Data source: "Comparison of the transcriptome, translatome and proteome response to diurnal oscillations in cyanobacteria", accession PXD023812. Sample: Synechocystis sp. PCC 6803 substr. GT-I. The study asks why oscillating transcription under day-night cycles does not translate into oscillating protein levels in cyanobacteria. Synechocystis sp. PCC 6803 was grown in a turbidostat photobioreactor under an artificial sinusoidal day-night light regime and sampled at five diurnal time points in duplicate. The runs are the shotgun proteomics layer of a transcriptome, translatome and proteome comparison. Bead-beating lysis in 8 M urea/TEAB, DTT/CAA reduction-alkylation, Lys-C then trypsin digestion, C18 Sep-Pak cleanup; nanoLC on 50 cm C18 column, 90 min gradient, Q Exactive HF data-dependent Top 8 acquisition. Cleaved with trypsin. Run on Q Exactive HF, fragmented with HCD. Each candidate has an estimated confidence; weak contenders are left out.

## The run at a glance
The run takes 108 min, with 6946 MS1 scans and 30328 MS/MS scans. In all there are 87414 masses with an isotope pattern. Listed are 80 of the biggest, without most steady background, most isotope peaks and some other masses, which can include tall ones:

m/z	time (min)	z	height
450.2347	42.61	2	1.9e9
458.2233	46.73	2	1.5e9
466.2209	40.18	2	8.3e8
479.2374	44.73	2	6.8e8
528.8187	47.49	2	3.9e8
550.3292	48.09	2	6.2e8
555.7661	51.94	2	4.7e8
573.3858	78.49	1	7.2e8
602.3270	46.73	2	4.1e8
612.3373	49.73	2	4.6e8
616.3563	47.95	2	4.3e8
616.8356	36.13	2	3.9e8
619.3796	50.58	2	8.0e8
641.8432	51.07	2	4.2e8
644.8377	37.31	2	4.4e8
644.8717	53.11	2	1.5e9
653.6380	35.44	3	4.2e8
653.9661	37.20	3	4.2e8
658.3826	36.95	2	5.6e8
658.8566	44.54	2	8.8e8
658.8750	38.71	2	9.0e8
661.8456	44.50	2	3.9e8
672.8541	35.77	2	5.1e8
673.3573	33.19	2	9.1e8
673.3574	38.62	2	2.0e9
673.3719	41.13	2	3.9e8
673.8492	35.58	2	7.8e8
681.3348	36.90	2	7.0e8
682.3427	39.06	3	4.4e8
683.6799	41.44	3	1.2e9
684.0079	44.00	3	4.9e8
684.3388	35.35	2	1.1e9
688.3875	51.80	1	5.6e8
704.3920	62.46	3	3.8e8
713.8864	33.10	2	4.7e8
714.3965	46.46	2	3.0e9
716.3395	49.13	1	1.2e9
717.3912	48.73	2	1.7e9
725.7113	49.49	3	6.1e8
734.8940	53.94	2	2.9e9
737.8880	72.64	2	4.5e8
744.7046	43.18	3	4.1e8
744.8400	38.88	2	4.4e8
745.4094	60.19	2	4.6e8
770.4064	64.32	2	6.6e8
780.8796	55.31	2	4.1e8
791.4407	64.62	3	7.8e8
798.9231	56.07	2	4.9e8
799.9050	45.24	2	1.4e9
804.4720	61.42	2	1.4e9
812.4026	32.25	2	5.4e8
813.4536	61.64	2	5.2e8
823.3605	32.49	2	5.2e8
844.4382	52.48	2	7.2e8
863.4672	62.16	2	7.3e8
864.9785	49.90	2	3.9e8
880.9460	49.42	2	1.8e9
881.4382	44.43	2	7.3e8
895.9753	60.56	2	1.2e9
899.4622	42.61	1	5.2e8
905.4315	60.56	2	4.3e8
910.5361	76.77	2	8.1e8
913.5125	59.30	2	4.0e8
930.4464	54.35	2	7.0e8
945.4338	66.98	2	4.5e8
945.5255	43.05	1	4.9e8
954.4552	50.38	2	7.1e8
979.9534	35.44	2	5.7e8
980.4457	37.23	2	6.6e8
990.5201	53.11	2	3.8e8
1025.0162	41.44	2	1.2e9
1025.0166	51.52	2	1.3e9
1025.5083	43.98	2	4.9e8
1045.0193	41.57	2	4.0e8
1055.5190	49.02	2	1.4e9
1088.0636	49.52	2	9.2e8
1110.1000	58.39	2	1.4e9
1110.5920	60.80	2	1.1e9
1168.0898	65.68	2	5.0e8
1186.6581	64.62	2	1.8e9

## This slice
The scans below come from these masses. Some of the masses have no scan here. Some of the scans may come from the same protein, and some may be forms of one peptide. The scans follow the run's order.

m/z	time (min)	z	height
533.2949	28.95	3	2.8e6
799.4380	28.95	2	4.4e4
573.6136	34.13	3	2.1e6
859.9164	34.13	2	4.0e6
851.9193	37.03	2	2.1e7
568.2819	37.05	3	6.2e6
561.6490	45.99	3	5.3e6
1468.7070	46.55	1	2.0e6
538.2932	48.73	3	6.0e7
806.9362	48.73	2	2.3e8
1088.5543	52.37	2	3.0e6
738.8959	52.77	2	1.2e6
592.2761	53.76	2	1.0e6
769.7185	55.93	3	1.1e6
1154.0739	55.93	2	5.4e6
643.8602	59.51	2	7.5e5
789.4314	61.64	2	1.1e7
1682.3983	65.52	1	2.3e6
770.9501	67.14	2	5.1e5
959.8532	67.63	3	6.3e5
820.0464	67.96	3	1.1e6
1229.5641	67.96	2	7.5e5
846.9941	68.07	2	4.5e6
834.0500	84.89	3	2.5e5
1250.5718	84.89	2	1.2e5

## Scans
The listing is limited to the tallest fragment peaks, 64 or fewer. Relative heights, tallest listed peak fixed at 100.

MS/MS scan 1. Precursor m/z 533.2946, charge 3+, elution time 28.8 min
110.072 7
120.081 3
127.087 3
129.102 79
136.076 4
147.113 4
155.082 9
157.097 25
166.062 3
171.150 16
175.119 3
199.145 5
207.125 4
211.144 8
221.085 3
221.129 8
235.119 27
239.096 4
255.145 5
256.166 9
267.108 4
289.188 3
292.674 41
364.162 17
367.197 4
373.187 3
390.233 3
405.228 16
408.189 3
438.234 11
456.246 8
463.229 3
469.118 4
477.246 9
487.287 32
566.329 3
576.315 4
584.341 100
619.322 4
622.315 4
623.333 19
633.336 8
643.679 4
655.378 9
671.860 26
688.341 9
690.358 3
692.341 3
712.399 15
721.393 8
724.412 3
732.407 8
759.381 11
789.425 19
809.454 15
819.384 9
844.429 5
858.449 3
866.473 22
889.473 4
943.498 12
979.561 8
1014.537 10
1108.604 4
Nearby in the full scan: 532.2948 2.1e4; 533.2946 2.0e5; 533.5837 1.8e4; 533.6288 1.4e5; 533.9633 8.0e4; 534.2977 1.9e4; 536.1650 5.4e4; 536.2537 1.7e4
ID: GVVPHEIGPGAPPTAAK
Estimated probability: 99%
Protein: Amidase enhancer (lytB, Q55763)
Annotation:
  147.113 y1
  289.188 y3
  390.233 y4
  487.287 y5
  584.341 y6
  292.674 y6^2
  655.378 y7
  712.399 y8
  809.454 y9
  405.228 y9^2
  866.473 y10
  979.561 y11
  1108.604 y12
  623.333 y13^2
  671.860 y14^2
  721.393 y15^2
  157.097 b2
  256.166 b3
  619.322 b6
  732.407 b7
  789.425 b8
  943.498 b10
  1014.537 b11
  566.329 y6-H2O
  129.102 a2
  127.087 internal GP-CO
  155.082 internal GP
  171.150 internal VV-CO
  199.145 internal VV
  207.125 internal PH-CO
  235.119 internal PH
  267.108 internal HE
  364.162 internal PHE
  367.197 internal APPT
  438.234 internal PPTAA
  463.229 internal VPHE
  477.246 internal PHEI
  110.072 H immonium

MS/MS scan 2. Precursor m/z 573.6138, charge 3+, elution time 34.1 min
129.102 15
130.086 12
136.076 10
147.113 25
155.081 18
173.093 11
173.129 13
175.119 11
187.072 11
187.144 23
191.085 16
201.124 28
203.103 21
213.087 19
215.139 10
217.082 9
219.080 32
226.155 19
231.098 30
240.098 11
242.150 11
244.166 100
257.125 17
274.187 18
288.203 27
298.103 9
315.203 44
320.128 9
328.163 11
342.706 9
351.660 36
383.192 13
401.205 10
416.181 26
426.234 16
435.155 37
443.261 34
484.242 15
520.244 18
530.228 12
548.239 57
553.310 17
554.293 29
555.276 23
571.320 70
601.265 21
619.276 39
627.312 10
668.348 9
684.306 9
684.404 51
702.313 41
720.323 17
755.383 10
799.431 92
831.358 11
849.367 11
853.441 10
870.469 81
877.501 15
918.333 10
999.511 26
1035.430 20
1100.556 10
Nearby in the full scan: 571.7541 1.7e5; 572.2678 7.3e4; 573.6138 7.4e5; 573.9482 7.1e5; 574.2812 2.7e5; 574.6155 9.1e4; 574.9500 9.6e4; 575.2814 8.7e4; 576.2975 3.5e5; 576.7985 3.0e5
ID: M[+15.9949]ATDLATEADIQQAPK
Estimated probability: 99%
Protein: Translation initiation factor IF-3 (infC, P72874)
Annotation:
  147.113 y1
  244.166 y2
  315.203 y3
  443.261 y4
  571.320 y5
  684.404 y6
  342.706 y6^2
  799.431 y7
  870.469 y8
  999.511 y9
  1100.556 y10
  219.080 b2
  320.128 b3
  435.155 b4
  548.239 b5
  619.276 b6
  720.323 b7
  849.367 b8
  1035.430 b10
  129.102 y1-H2O
  130.086 y1-NH3
  226.155 y2-H2O
  426.234 y4-NH3
  554.293 y5-NH3
  853.441 y8-NH3
  155.081 b2-CH4SO
  484.242 b5-CH4SO
  530.228 b5-H2O
  555.276 b6-CH4SO
  601.265 b6-H2O
  702.313 b7-H2O
  831.358 b8-H2O
  191.085 a2
  520.244 a5
  173.093 internal AT
  187.072 internal AD
  203.103 internal TE-CO
  213.087 internal TE-H2O
  217.082 internal TD
  231.098 internal TE
  242.150 internal IQ
  257.125 internal QQ
  328.163 internal QQA
  401.205 internal ATDL

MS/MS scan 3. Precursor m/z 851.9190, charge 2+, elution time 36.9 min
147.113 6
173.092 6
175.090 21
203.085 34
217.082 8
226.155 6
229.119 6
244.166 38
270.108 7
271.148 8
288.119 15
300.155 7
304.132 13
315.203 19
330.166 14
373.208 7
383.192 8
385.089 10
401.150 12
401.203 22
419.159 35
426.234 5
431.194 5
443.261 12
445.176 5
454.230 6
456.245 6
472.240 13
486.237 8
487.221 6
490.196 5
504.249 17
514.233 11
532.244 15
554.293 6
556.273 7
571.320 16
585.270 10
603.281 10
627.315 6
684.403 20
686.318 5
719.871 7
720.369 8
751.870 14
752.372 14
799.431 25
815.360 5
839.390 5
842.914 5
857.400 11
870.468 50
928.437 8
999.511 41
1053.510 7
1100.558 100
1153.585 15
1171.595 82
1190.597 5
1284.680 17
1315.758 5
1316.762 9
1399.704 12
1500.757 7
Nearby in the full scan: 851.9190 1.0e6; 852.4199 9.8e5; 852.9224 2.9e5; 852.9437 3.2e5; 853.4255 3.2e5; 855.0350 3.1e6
Relative to scan 2, the neutral mass is about 16.00 Da lighter. Recurring here: scan 2's y3, y4, y5, y6, y7, y8, y9 and y10. Shifted by that mass: that scan's b2 to 203.085, b3 to 304.132, b4 to 419.159, b5 to 532.244, b6 to 603.281.
ID: MATDLATEADIQQAPK
Estimated probability: 99%
Protein: Translation initiation factor IF-3 (infC, P72874)
Annotation:
  147.113 y1
  244.166 y2
  315.203 y3
  443.261 y4
  571.320 y5
  684.403 y6
  799.431 y7
  870.468 y8
  999.511 y9
  1100.558 y10
  1171.595 y11
  1284.680 y12
  1399.704 y13
  1500.757 y14
  203.085 b2
  304.132 b3
  419.159 b4
  532.244 b5
  603.281 b6
  226.155 y2-H2O
  426.234 y4-NH3
  554.293 y5-NH3
  1153.585 y11-H2O
  401.150 b4-H2O
  514.233 b5-H2O
  585.270 b6-H2O
  686.318 b7-H2O
  815.360 b8-H2O
  175.090 a2
  504.249 a5
  842.914 precursor-H2O^2
  173.092 internal AT
  217.082 internal TD
  229.119 internal DL
  270.108 internal ATD-H2O
  288.119 internal ATD
  300.155 internal DLA
  330.166 internal TDL
  401.203 internal ATDL

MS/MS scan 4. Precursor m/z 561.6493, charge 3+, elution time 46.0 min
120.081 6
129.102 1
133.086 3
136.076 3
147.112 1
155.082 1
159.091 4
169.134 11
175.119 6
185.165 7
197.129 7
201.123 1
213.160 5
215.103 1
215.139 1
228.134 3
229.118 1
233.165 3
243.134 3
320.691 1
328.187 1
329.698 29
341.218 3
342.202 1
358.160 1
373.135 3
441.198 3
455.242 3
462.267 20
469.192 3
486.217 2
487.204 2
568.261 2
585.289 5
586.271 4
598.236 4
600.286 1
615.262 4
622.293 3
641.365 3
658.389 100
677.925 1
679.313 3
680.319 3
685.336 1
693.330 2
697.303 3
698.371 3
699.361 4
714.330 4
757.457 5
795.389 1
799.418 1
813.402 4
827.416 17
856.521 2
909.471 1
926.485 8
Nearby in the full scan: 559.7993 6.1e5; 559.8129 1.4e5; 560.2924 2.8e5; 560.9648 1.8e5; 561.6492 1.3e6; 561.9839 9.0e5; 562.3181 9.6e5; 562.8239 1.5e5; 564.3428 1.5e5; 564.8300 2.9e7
ID: IVQN[+0.9840]EIEVVPVTSVR
Estimated probability: 65%
Other contenders: IVQ[+0.9840]NEIEVVPVTSVR (prob. 25%)
The doubt is over which residue is modified.
Protein: Sll1762 protein (sll1762, P73643)
Annotation, assuming the first:
  175.119 y1
  462.267 y4
  658.389 y6
  329.698 y6^2
  757.457 y7
  856.521 y8
  213.160 b2
  341.218 b3
  585.289 b5
  698.371 b6
  827.416 b7
  926.485 b8
  641.365 y6-NH3
  320.691 y6-H2O^2
  568.261 b5-NH3
  185.165 a2
  799.418 a7
  169.134 internal VP-CO
  197.129 internal VP
  201.123 internal VT
  215.139 internal EI-CO
  228.134 internal VQ
  229.118 internal EV
  243.134 internal EI
  328.187 internal EVV
  342.202 internal IEV
  358.160 internal N[+0.9840]EI
  373.135 internal QN[+0.9840]E
  486.217 internal QN[+0.9840]EI
  487.204 internal N[+0.9840]EIE

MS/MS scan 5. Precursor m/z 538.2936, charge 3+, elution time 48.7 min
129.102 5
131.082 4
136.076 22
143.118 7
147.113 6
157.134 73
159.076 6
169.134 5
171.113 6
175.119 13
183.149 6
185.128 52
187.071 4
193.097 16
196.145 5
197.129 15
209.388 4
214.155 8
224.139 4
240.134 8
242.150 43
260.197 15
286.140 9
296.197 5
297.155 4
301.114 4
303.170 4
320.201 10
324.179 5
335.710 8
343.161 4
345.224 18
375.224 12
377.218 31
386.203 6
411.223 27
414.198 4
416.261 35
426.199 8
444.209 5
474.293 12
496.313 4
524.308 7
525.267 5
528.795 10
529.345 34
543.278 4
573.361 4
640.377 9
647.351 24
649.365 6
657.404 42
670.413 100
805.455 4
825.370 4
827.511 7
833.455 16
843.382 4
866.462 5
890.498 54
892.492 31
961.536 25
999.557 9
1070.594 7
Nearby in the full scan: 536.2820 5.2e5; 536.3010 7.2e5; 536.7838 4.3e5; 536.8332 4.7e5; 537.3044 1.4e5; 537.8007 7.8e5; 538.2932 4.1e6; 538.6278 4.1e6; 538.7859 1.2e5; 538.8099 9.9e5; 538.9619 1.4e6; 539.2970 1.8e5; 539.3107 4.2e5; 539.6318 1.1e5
ID: GTVDAVAGDGIQLAGLR
Estimated probability: 99%
Protein: Sll1762 protein (sll1762, P73643)
Annotation:
  175.119 y1
  345.224 y3
  416.261 y4
  529.345 y5
  657.404 y6
  827.511 y8
  999.557 y10
  1070.594 y11
  159.076 b2
  444.209 b5
  543.278 b6
  843.382 b10
  640.377 y6-NH3
  240.134 b3-H2O
  426.199 b5-H2O
  525.267 b6-H2O
  825.370 b10-H2O
  131.082 a2
  242.150 internal AVA
  286.140 internal VDA
  301.114 internal AGDG
  343.161 internal VAGD
  414.198 internal DGIQ

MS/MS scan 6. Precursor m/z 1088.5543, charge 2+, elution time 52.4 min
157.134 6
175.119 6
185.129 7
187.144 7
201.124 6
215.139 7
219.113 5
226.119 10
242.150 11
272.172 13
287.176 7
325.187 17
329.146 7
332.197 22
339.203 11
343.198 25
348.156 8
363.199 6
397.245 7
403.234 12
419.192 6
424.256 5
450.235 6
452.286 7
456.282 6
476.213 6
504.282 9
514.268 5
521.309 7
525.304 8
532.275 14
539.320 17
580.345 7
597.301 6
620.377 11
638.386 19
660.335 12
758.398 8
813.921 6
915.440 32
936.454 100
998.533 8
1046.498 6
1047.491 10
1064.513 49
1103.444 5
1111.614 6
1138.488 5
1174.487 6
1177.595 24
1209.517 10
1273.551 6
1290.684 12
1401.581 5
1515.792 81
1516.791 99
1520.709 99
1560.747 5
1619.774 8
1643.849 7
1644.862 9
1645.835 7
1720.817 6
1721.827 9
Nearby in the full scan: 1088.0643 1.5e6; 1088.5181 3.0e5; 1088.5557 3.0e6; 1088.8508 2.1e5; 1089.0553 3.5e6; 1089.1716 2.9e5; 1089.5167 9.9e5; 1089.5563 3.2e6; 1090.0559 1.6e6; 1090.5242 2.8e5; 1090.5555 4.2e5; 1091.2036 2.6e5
ID: TIQLTVPTIAC[+57.0215]EAC[+57.0215]AEAVTK
Estimated probability: 90%
Protein: Ssr2857 protein (ssr2857, P73213)
Annotation:
  1138.488 y10
  1209.517 y11
  1520.709 y14
  1619.774 y15
  1720.817 y16
  215.139 b2
  343.198 b3
  456.282 b4
  325.187 b3-H2O
  539.320 b5-H2O
  638.386 b6-H2O
  187.144 a2
  1721.827 y16+i

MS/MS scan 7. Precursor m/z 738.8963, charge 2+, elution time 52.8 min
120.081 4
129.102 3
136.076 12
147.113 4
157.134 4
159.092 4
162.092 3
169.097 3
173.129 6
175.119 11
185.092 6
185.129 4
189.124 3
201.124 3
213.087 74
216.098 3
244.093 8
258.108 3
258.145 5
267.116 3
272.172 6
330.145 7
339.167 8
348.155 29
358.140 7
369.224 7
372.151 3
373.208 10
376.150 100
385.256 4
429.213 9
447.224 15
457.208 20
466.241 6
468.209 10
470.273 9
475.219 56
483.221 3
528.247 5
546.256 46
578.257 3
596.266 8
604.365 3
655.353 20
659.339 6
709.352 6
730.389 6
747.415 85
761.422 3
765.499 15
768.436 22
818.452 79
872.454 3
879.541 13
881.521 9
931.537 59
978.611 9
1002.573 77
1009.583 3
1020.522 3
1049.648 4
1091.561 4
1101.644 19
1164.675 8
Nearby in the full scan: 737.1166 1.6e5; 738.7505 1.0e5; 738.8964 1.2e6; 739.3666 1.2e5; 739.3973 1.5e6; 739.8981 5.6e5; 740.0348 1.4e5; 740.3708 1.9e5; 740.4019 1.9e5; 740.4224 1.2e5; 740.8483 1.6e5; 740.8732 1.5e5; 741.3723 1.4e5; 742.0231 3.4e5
ID: [-17.0265]-QLNEQILGQTPRP
Estimated probability: 90%
Protein: Amidase enhancer (lytB, Q55763)
Annotation:
  272.172 y2
  369.224 y3
  470.273 y4
  655.353 y6
  768.436 y7
  881.521 y8
  1009.583 y9
  339.167 b3
  468.209 b4
  596.266 b5
  709.352 b6
  578.257 b5-H2O

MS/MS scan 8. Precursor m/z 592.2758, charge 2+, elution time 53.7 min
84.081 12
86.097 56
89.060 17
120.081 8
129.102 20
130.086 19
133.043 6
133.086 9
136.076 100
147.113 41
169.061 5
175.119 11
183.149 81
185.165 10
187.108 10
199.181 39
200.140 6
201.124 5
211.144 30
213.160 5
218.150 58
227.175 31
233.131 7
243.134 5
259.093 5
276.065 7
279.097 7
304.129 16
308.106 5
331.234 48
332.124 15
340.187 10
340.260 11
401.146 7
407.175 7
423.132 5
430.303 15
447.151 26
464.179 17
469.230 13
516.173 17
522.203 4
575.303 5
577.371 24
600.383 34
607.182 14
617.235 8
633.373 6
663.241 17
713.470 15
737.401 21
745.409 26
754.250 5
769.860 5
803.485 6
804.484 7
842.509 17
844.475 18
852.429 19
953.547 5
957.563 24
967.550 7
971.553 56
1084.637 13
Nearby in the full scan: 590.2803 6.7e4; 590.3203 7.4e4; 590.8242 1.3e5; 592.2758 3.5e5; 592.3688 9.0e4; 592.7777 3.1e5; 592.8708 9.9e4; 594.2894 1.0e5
ID: no confident match
Seems to contain ions of: LILVGLGEIEK (2+, m/z 592.37): y1 147.113, b2 227.175, b3 340.260, y5 575.303, y7 745.409, y8 844.475, y9 957.563

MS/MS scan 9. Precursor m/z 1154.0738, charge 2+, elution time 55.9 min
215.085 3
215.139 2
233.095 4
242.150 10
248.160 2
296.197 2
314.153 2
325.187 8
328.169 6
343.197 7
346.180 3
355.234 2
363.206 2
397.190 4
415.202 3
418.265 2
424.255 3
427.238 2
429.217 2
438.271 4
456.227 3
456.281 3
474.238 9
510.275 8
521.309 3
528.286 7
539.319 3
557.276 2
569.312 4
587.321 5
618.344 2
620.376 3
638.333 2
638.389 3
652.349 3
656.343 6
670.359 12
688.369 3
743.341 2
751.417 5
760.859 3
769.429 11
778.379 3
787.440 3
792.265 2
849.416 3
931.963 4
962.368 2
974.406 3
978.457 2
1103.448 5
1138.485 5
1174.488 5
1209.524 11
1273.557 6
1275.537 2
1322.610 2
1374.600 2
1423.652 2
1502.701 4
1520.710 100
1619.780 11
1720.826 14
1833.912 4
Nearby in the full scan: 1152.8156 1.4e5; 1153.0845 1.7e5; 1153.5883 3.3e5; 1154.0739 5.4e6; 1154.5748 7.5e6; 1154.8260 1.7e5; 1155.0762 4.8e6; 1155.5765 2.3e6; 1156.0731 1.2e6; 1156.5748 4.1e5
Against scan 6, this peptide measures about 131.04 Da heavier. Shared peaks include that scan's y10, y11, y14, y15 and y16. Moved by the same mass: that scan's b2 to 346.180 (b3 here), b3 to 474.238 (b4 here), b4 to 587.321 (b5 here).
ID: MTIQLTVPTIAC[+57.0215]EAC[+57.0215]AEAVTK
Estimated probability: 99%
Protein: Ssr2857 protein (ssr2857, P73213)
Annotation:
  248.160 y2
  418.265 y4
  618.344 y6
  778.379 y7
  849.416 y8
  978.457 y9
  1138.485 y10
  1209.524 y11
  1322.610 y12
  1423.652 y13
  1520.710 y14
  760.859 y14^2
  1619.780 y15
  1720.826 y16
  1833.912 y17
  233.095 b2
  346.180 b3
  474.238 b4
  587.321 b5
  688.369 b6
  787.440 b7
  1502.701 y14-H2O
  215.085 b2-H2O
  328.169 b3-H2O
  456.227 b4-H2O
  569.312 b5-H2O
  670.359 b6-H2O
  769.429 b7-H2O
  215.139 internal TI
  242.150 internal IQ
  325.187 internal TIQ-H2O
  343.197 internal TIQ
  355.234 internal IQL
  456.281 internal TIQL

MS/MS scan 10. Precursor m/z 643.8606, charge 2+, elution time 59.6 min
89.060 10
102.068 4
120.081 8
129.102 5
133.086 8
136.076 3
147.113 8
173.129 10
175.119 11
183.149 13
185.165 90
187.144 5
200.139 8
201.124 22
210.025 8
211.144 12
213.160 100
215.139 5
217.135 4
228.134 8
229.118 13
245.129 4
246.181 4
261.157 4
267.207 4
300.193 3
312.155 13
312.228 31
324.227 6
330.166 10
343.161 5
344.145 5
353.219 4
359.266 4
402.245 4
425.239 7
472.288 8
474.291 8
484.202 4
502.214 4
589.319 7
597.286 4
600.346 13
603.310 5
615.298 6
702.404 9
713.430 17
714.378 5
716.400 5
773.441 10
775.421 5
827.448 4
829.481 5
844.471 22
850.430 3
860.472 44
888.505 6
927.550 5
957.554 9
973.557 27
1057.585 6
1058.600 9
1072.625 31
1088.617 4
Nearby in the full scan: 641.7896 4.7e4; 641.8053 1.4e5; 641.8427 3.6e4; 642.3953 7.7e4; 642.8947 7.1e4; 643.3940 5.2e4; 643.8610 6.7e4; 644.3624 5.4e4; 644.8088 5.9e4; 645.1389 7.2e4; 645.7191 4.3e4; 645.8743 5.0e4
ID: DLTLMLQSPLR
Estimated probability: 99%
Protein: Slr1704 protein (slr1704, P73207)
Annotation:
  175.119 y1
  472.288 y4
  600.346 y5
  713.430 y6
  844.471 y7
  957.554 y8
  1058.600 y9
  229.118 b2
  330.166 b3
  827.448 y7-NH3
  312.155 b3-H2O
  425.239 b4-H2O
  201.124 a2

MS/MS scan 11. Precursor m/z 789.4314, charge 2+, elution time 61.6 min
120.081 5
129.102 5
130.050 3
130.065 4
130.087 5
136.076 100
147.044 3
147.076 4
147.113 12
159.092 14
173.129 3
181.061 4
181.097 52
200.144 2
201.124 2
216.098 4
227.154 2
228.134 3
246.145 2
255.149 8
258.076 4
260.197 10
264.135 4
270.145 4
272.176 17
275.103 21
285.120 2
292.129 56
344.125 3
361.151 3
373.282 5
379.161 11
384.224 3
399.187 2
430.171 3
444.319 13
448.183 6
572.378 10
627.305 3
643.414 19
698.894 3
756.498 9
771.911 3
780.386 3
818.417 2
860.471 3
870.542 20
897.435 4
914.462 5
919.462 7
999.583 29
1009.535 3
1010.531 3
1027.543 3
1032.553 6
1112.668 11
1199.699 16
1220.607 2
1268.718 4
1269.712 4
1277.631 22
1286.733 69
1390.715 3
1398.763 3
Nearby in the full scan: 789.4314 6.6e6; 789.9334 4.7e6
ID: YQSSLENLAQALLK
Estimated probability: 99%
Protein: Slr0654 protein (slr0654, P74566)
Annotation:
  147.113 y1
  260.197 y2
  373.282 y3
  444.319 y4
  572.378 y5
  643.414 y6
  756.498 y7
  870.542 y8
  999.583 y9
  1112.668 y10
  1199.699 y11
  1286.733 y12
  292.129 b2
  379.161 b3
  129.102 y1-H2O
  130.087 y1-NH3
  1268.718 y12-H2O
  1269.712 y12-NH3
  698.894 y13-H2O^2
  275.103 b2-NH3
  361.151 b3-H2O
  448.183 b4-H2O
  264.135 a2
  173.129 internal SL-CO
  201.124 internal SL
  216.098 internal QS
  228.134 internal NL
  384.224 internal LAQA
  136.076 Y immonium
Probable co-eluting peptide: WLGGMLTNWETIR (2+, m/z 788.90): y6 818.417, y7 919.462, y8 1032.553, y10 1220.607, y11 1277.631, y12 1390.715

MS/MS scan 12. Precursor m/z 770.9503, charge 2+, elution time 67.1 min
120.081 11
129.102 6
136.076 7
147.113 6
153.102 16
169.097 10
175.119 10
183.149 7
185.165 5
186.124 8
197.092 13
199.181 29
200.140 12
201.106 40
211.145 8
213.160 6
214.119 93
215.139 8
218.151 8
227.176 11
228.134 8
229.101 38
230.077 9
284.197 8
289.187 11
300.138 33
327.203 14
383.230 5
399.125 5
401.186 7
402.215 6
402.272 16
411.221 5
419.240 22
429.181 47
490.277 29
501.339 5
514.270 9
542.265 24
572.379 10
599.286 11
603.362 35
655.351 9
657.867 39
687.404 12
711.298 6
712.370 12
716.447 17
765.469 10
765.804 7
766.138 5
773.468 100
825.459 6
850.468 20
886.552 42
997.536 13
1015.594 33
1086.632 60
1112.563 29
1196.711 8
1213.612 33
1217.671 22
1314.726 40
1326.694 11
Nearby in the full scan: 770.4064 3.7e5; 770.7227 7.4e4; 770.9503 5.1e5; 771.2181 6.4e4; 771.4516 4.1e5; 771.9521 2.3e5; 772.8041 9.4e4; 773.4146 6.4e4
ID: LLPMAEIGIIAPFR
Estimated probability: 99%
Protein: Sll1582 protein (sll1582, P73197)
Annotation:
  175.119 y1
  419.240 y3
  490.277 y4
  603.362 y5
  716.447 y6
  773.468 y7
  886.552 y8
  1015.594 y9
  1086.632 y10
  1217.671 y11
  1314.726 y12
  657.867 y12^2
  227.176 b2
  655.351 b6
  825.459 b8
  402.215 y3-NH3
  199.181 a2
  169.097 internal AP
  183.149 internal LP-CO
  201.106 internal PM-CO
  211.145 internal LP
  229.101 internal PM
  284.197 internal IGI
  300.138 internal PMA
  429.181 internal PMAE
  542.265 internal PMAEI
  599.286 internal PMAEIG
  120.081 F immonium
Probable co-eluting peptide: VNLTDFYDAVLAAK (2+, m/z 770.41): y1 147.113, b2 214.119, y2 218.151, y3 289.187, b3 327.203, y4 402.272, y5 501.339, y6 572.379, y7 687.404, y8 850.468, y9 997.536, y10 1112.563, y11 1213.612, y12 1326.694

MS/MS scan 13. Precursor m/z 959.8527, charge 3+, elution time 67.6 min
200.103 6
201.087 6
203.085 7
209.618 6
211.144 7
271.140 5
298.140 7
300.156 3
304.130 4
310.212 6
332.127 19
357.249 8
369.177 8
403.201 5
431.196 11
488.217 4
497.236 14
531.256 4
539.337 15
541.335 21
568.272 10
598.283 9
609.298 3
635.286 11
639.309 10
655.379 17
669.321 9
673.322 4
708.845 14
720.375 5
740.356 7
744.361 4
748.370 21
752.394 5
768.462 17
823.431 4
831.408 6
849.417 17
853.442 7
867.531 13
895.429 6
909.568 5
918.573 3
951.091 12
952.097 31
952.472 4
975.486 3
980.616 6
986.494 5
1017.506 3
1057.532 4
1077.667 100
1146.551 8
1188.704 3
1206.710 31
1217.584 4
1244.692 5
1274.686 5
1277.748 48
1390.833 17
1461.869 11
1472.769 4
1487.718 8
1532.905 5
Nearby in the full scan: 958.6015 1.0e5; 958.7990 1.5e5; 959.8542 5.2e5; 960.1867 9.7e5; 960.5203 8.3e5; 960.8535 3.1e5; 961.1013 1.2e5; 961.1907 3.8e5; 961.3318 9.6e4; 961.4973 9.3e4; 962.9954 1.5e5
ID: MAEVGFITPAEAQAAIAEPLVINPSPLK
Estimated probability: 99%
Protein: Penicillin-binding protein 1A (ponA, Q55683)
Annotation:
  357.249 y3
  541.335 y5
  655.379 y6
  768.462 y7
  867.531 y8
  980.616 y9
  1077.667 y10
  539.337 y10^2
  1206.710 y11
  1277.748 y12
  1390.833 y13
  1461.869 y14
  1532.905 y15
  203.085 b2
  332.127 b3
  431.196 b4
  488.217 b5
  635.286 b6
  748.370 b7
  849.417 b8
  1017.506 b10
  1146.551 b11
  1217.584 b12
  1487.718 b15
  1188.704 y11-H2O
  831.408 b8-H2O
  304.130 a3
  403.201 a4
  720.375 a7
  200.103 internal AQ
  201.087 internal AE
  211.144 internal PL
  271.140 internal AQA
  298.140 internal PAE
  300.156 internal AEV
  310.212 internal PLV
  369.177 internal PAEA
  497.236 internal PAEAQ
  568.272 internal PAEAQA

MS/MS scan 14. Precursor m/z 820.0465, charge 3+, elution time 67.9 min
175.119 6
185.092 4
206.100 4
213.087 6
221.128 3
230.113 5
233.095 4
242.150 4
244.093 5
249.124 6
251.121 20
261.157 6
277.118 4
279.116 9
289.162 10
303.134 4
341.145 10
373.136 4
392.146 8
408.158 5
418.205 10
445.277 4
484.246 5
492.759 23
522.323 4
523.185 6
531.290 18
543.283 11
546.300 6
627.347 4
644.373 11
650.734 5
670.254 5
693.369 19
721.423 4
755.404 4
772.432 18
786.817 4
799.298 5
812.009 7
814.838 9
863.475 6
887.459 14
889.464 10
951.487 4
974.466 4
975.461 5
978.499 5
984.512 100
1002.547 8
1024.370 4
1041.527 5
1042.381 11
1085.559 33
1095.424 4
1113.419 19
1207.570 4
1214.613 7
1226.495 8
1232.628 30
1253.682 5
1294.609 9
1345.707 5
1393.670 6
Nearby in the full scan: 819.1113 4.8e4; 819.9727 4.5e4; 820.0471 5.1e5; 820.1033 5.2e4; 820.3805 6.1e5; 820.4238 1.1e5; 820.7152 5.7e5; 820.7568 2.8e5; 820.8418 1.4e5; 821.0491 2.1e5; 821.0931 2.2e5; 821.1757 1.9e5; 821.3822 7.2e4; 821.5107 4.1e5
ID: MFEDFEQDALFTPDQLLENR
Estimated probability: 99%
Protein: Slr0650 protein (slr0650, Q55730)
Annotation:
  175.119 y1
  289.162 y2
  418.205 y3
  531.290 y4
  644.373 y5
  772.432 y6
  887.459 y7
  984.512 y8
  492.759 y8^2
  1085.559 y9
  543.283 y9^2
  1232.628 y10
  1345.707 y11
  279.116 b2
  408.158 b3
  523.185 b4
  670.254 b5
  799.298 b6
  1042.381 b8
  1113.419 b9
  1226.495 b10
  627.347 y5-NH3
  755.404 y6-NH3
  484.246 y8-NH3^2
  1214.613 y10-H2O
  1024.370 b8-H2O
  251.121 a2
  185.092 internal PD-CO
  213.087 internal PD
  221.128 internal FT-CO
  242.150 internal QL
  244.093 internal QD
  249.124 internal FT
  277.118 internal FE
  341.145 internal PDQ
  373.136 internal EQD
  392.146 internal FED
Probable co-eluting peptide: GILQENPGAAYEVILDETVALNK (3+, m/z 819.77): y2 261.157, y4 445.277, y8 889.464, b10 951.487, y9 1002.547

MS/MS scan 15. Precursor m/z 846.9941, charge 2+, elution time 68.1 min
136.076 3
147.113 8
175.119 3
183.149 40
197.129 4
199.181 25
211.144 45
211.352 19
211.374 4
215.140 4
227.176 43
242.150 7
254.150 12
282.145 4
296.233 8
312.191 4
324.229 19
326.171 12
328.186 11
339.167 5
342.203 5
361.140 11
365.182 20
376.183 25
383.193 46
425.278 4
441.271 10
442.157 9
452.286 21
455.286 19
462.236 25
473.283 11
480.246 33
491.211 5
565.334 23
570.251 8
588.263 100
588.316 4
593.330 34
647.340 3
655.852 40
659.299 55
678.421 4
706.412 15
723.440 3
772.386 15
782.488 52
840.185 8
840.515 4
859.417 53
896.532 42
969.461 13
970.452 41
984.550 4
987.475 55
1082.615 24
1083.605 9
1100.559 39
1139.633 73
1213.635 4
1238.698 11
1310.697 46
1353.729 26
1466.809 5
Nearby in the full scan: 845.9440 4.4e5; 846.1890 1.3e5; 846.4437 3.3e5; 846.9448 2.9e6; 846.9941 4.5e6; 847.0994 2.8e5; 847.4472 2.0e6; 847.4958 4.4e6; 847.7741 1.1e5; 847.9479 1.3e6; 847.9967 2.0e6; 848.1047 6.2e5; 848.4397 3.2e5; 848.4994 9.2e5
ID: LLLDVGWNPVINLAR
Estimated probability: 99%
Protein: Penicillin-binding protein 1A (ponA, Q55683)
Annotation:
  175.119 y1
  473.283 y4
  782.488 y7
  896.532 y8
  1082.615 y9
  1139.633 y10
  1238.698 y11
  1353.729 y12
  1466.809 y13
  227.176 b2
  455.286 b4
  199.181 a2
  328.186 internal LDV
  342.203 internal LLD
  441.271 internal LLDV

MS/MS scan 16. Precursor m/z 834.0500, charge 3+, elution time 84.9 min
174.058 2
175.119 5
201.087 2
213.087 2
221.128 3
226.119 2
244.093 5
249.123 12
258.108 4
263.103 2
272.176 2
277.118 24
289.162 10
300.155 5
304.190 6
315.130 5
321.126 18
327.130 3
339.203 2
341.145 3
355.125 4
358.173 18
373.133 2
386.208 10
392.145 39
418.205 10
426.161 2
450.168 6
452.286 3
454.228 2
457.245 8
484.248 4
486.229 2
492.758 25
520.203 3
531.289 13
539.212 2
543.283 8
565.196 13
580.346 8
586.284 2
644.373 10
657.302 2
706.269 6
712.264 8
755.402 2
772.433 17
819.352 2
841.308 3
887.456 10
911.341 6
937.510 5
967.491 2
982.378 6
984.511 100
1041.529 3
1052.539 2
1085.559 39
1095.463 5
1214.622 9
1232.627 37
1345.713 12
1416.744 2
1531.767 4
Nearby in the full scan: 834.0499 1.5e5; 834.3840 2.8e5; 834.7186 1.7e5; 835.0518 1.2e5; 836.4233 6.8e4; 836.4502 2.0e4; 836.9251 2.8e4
Relative to scan 14, the neutral mass is about 42.01 Da heavier. Shared peaks include scan 14's y6, y7, y8, y8^2, y9, y9^2, y10 and y11. Moved by the same mass: scan 14's b2 to 321.126, b3 to 450.168, b4 to 565.196, b5 to 712.264, b6 to 841.308.
ID: [+42.0106]-MFEDFEQDALFTPDQLLENR
Estimated probability: 99%
Protein: Slr0650 protein (slr0650, Q55730)
Annotation:
  175.119 y1
  289.162 y2
  418.205 y3
  531.289 y4
  644.373 y5
  772.433 y6
  887.456 y7
  984.511 y8
  492.758 y8^2
  1085.559 y9
  543.283 y9^2
  1232.627 y10
  1345.713 y11
  1416.744 y12
  1531.767 y13
  174.058 b1
  321.126 b2
  450.168 b3
  565.196 b4
  712.264 b5
  841.308 b6
  755.402 y6-NH3
  967.491 y8-NH3
  484.248 y8-NH3^2
  1214.622 y10-H2O
  213.087 internal PD
  221.128 internal FT-CO
  244.093 internal QD
  249.123 internal FT
  258.108 internal EQ
  263.103 internal DF
  277.118 internal FE
  300.155 internal DAL
  315.130 internal QDA
  341.145 internal PDQ
  355.125 internal EQD-H2O
  373.133 internal EQD
  392.145 internal FED
  454.228 internal PDQL
  520.203 internal DFEQ
  539.212 internal FEDF

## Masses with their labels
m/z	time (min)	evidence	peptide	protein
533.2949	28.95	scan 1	GVVPHEIGPGAPPTAAK	lytB
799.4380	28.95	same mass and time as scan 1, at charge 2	GVVPHEIGPGAPPTAAK	lytB
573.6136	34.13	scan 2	M[+15.9949]ATDLATEADIQQAPK	infC
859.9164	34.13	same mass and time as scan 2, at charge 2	M[+15.9949]ATDLATEADIQQAPK	infC
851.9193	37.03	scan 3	MATDLATEADIQQAPK	infC
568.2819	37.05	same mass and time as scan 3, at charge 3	MATDLATEADIQQAPK	infC
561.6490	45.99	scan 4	IVQN[+0.9840]EIEVVPVTSVR (site uncertain)	Sll1762 protein (P73643)
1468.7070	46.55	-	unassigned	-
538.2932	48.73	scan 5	GTVDAVAGDGIQLAGLR	Sll1762 protein (P73643)
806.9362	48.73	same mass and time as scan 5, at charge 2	GTVDAVAGDGIQLAGLR	Sll1762 protein (P73643)
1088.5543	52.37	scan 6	TIQLTVPTIAC[+57.0215]EAC[+57.0215]AEAVTK	Ssr2857 protein (P73213)
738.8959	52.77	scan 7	[-17.0265]-QLNEQILGQTPRP	lytB
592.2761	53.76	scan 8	unassigned	-
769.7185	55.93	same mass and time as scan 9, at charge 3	MTIQLTVPTIAC[+57.0215]EAC[+57.0215]AEAVTK	Ssr2857 protein (P73213)
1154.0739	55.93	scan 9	MTIQLTVPTIAC[+57.0215]EAC[+57.0215]AEAVTK	Ssr2857 protein (P73213)
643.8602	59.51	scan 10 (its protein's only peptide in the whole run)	DLTLMLQSPLR	Slr1704 protein (P73207) (rests on one peptide)
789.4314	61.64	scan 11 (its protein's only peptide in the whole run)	YQSSLENLAQALLK	Slr0654 protein (P74566) (rests on one peptide)
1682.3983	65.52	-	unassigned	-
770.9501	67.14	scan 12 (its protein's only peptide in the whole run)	LLPMAEIGIIAPFR	Sll1582 protein (P73197) (rests on one peptide)
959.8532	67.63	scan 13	MAEVGFITPAEAQAAIAEPLVINPSPLK	ponA
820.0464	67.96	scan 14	MFEDFEQDALFTPDQLLENR	Slr0650 protein (Q55730)
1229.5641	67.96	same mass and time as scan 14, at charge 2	MFEDFEQDALFTPDQLLENR	Slr0650 protein (Q55730)
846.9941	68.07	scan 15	LLLDVGWNPVINLAR	ponA
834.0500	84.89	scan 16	[+42.0106]-MFEDFEQDALFTPDQLLENR	Slr0650 protein (Q55730)
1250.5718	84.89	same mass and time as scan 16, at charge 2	[+42.0106]-MFEDFEQDALFTPDQLLENR	Slr0650 protein (Q55730)

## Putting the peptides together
- Scans 1 and 7: 2 peptides of Amidase enhancer (lytB, Q55763). These scans cover residues 241-257 and 523-535 of its 535 residues.
- Scans 4 and 5: 2 peptides of Sll1762 protein (sll1762, P73643). These scans cover residues 247-261 and 270-286 of its 382 residues.
- Scans 6 and 9: 2 peptides of Ssr2857 protein (ssr2857, P73213). These scans cover residues 1-21 of its 64 residues.
- Scans 13 and 15: 2 peptides of Penicillin-binding protein 1A (ponA, Q55683). These scans cover residues 410-437 and 602-616 of its 885 residues.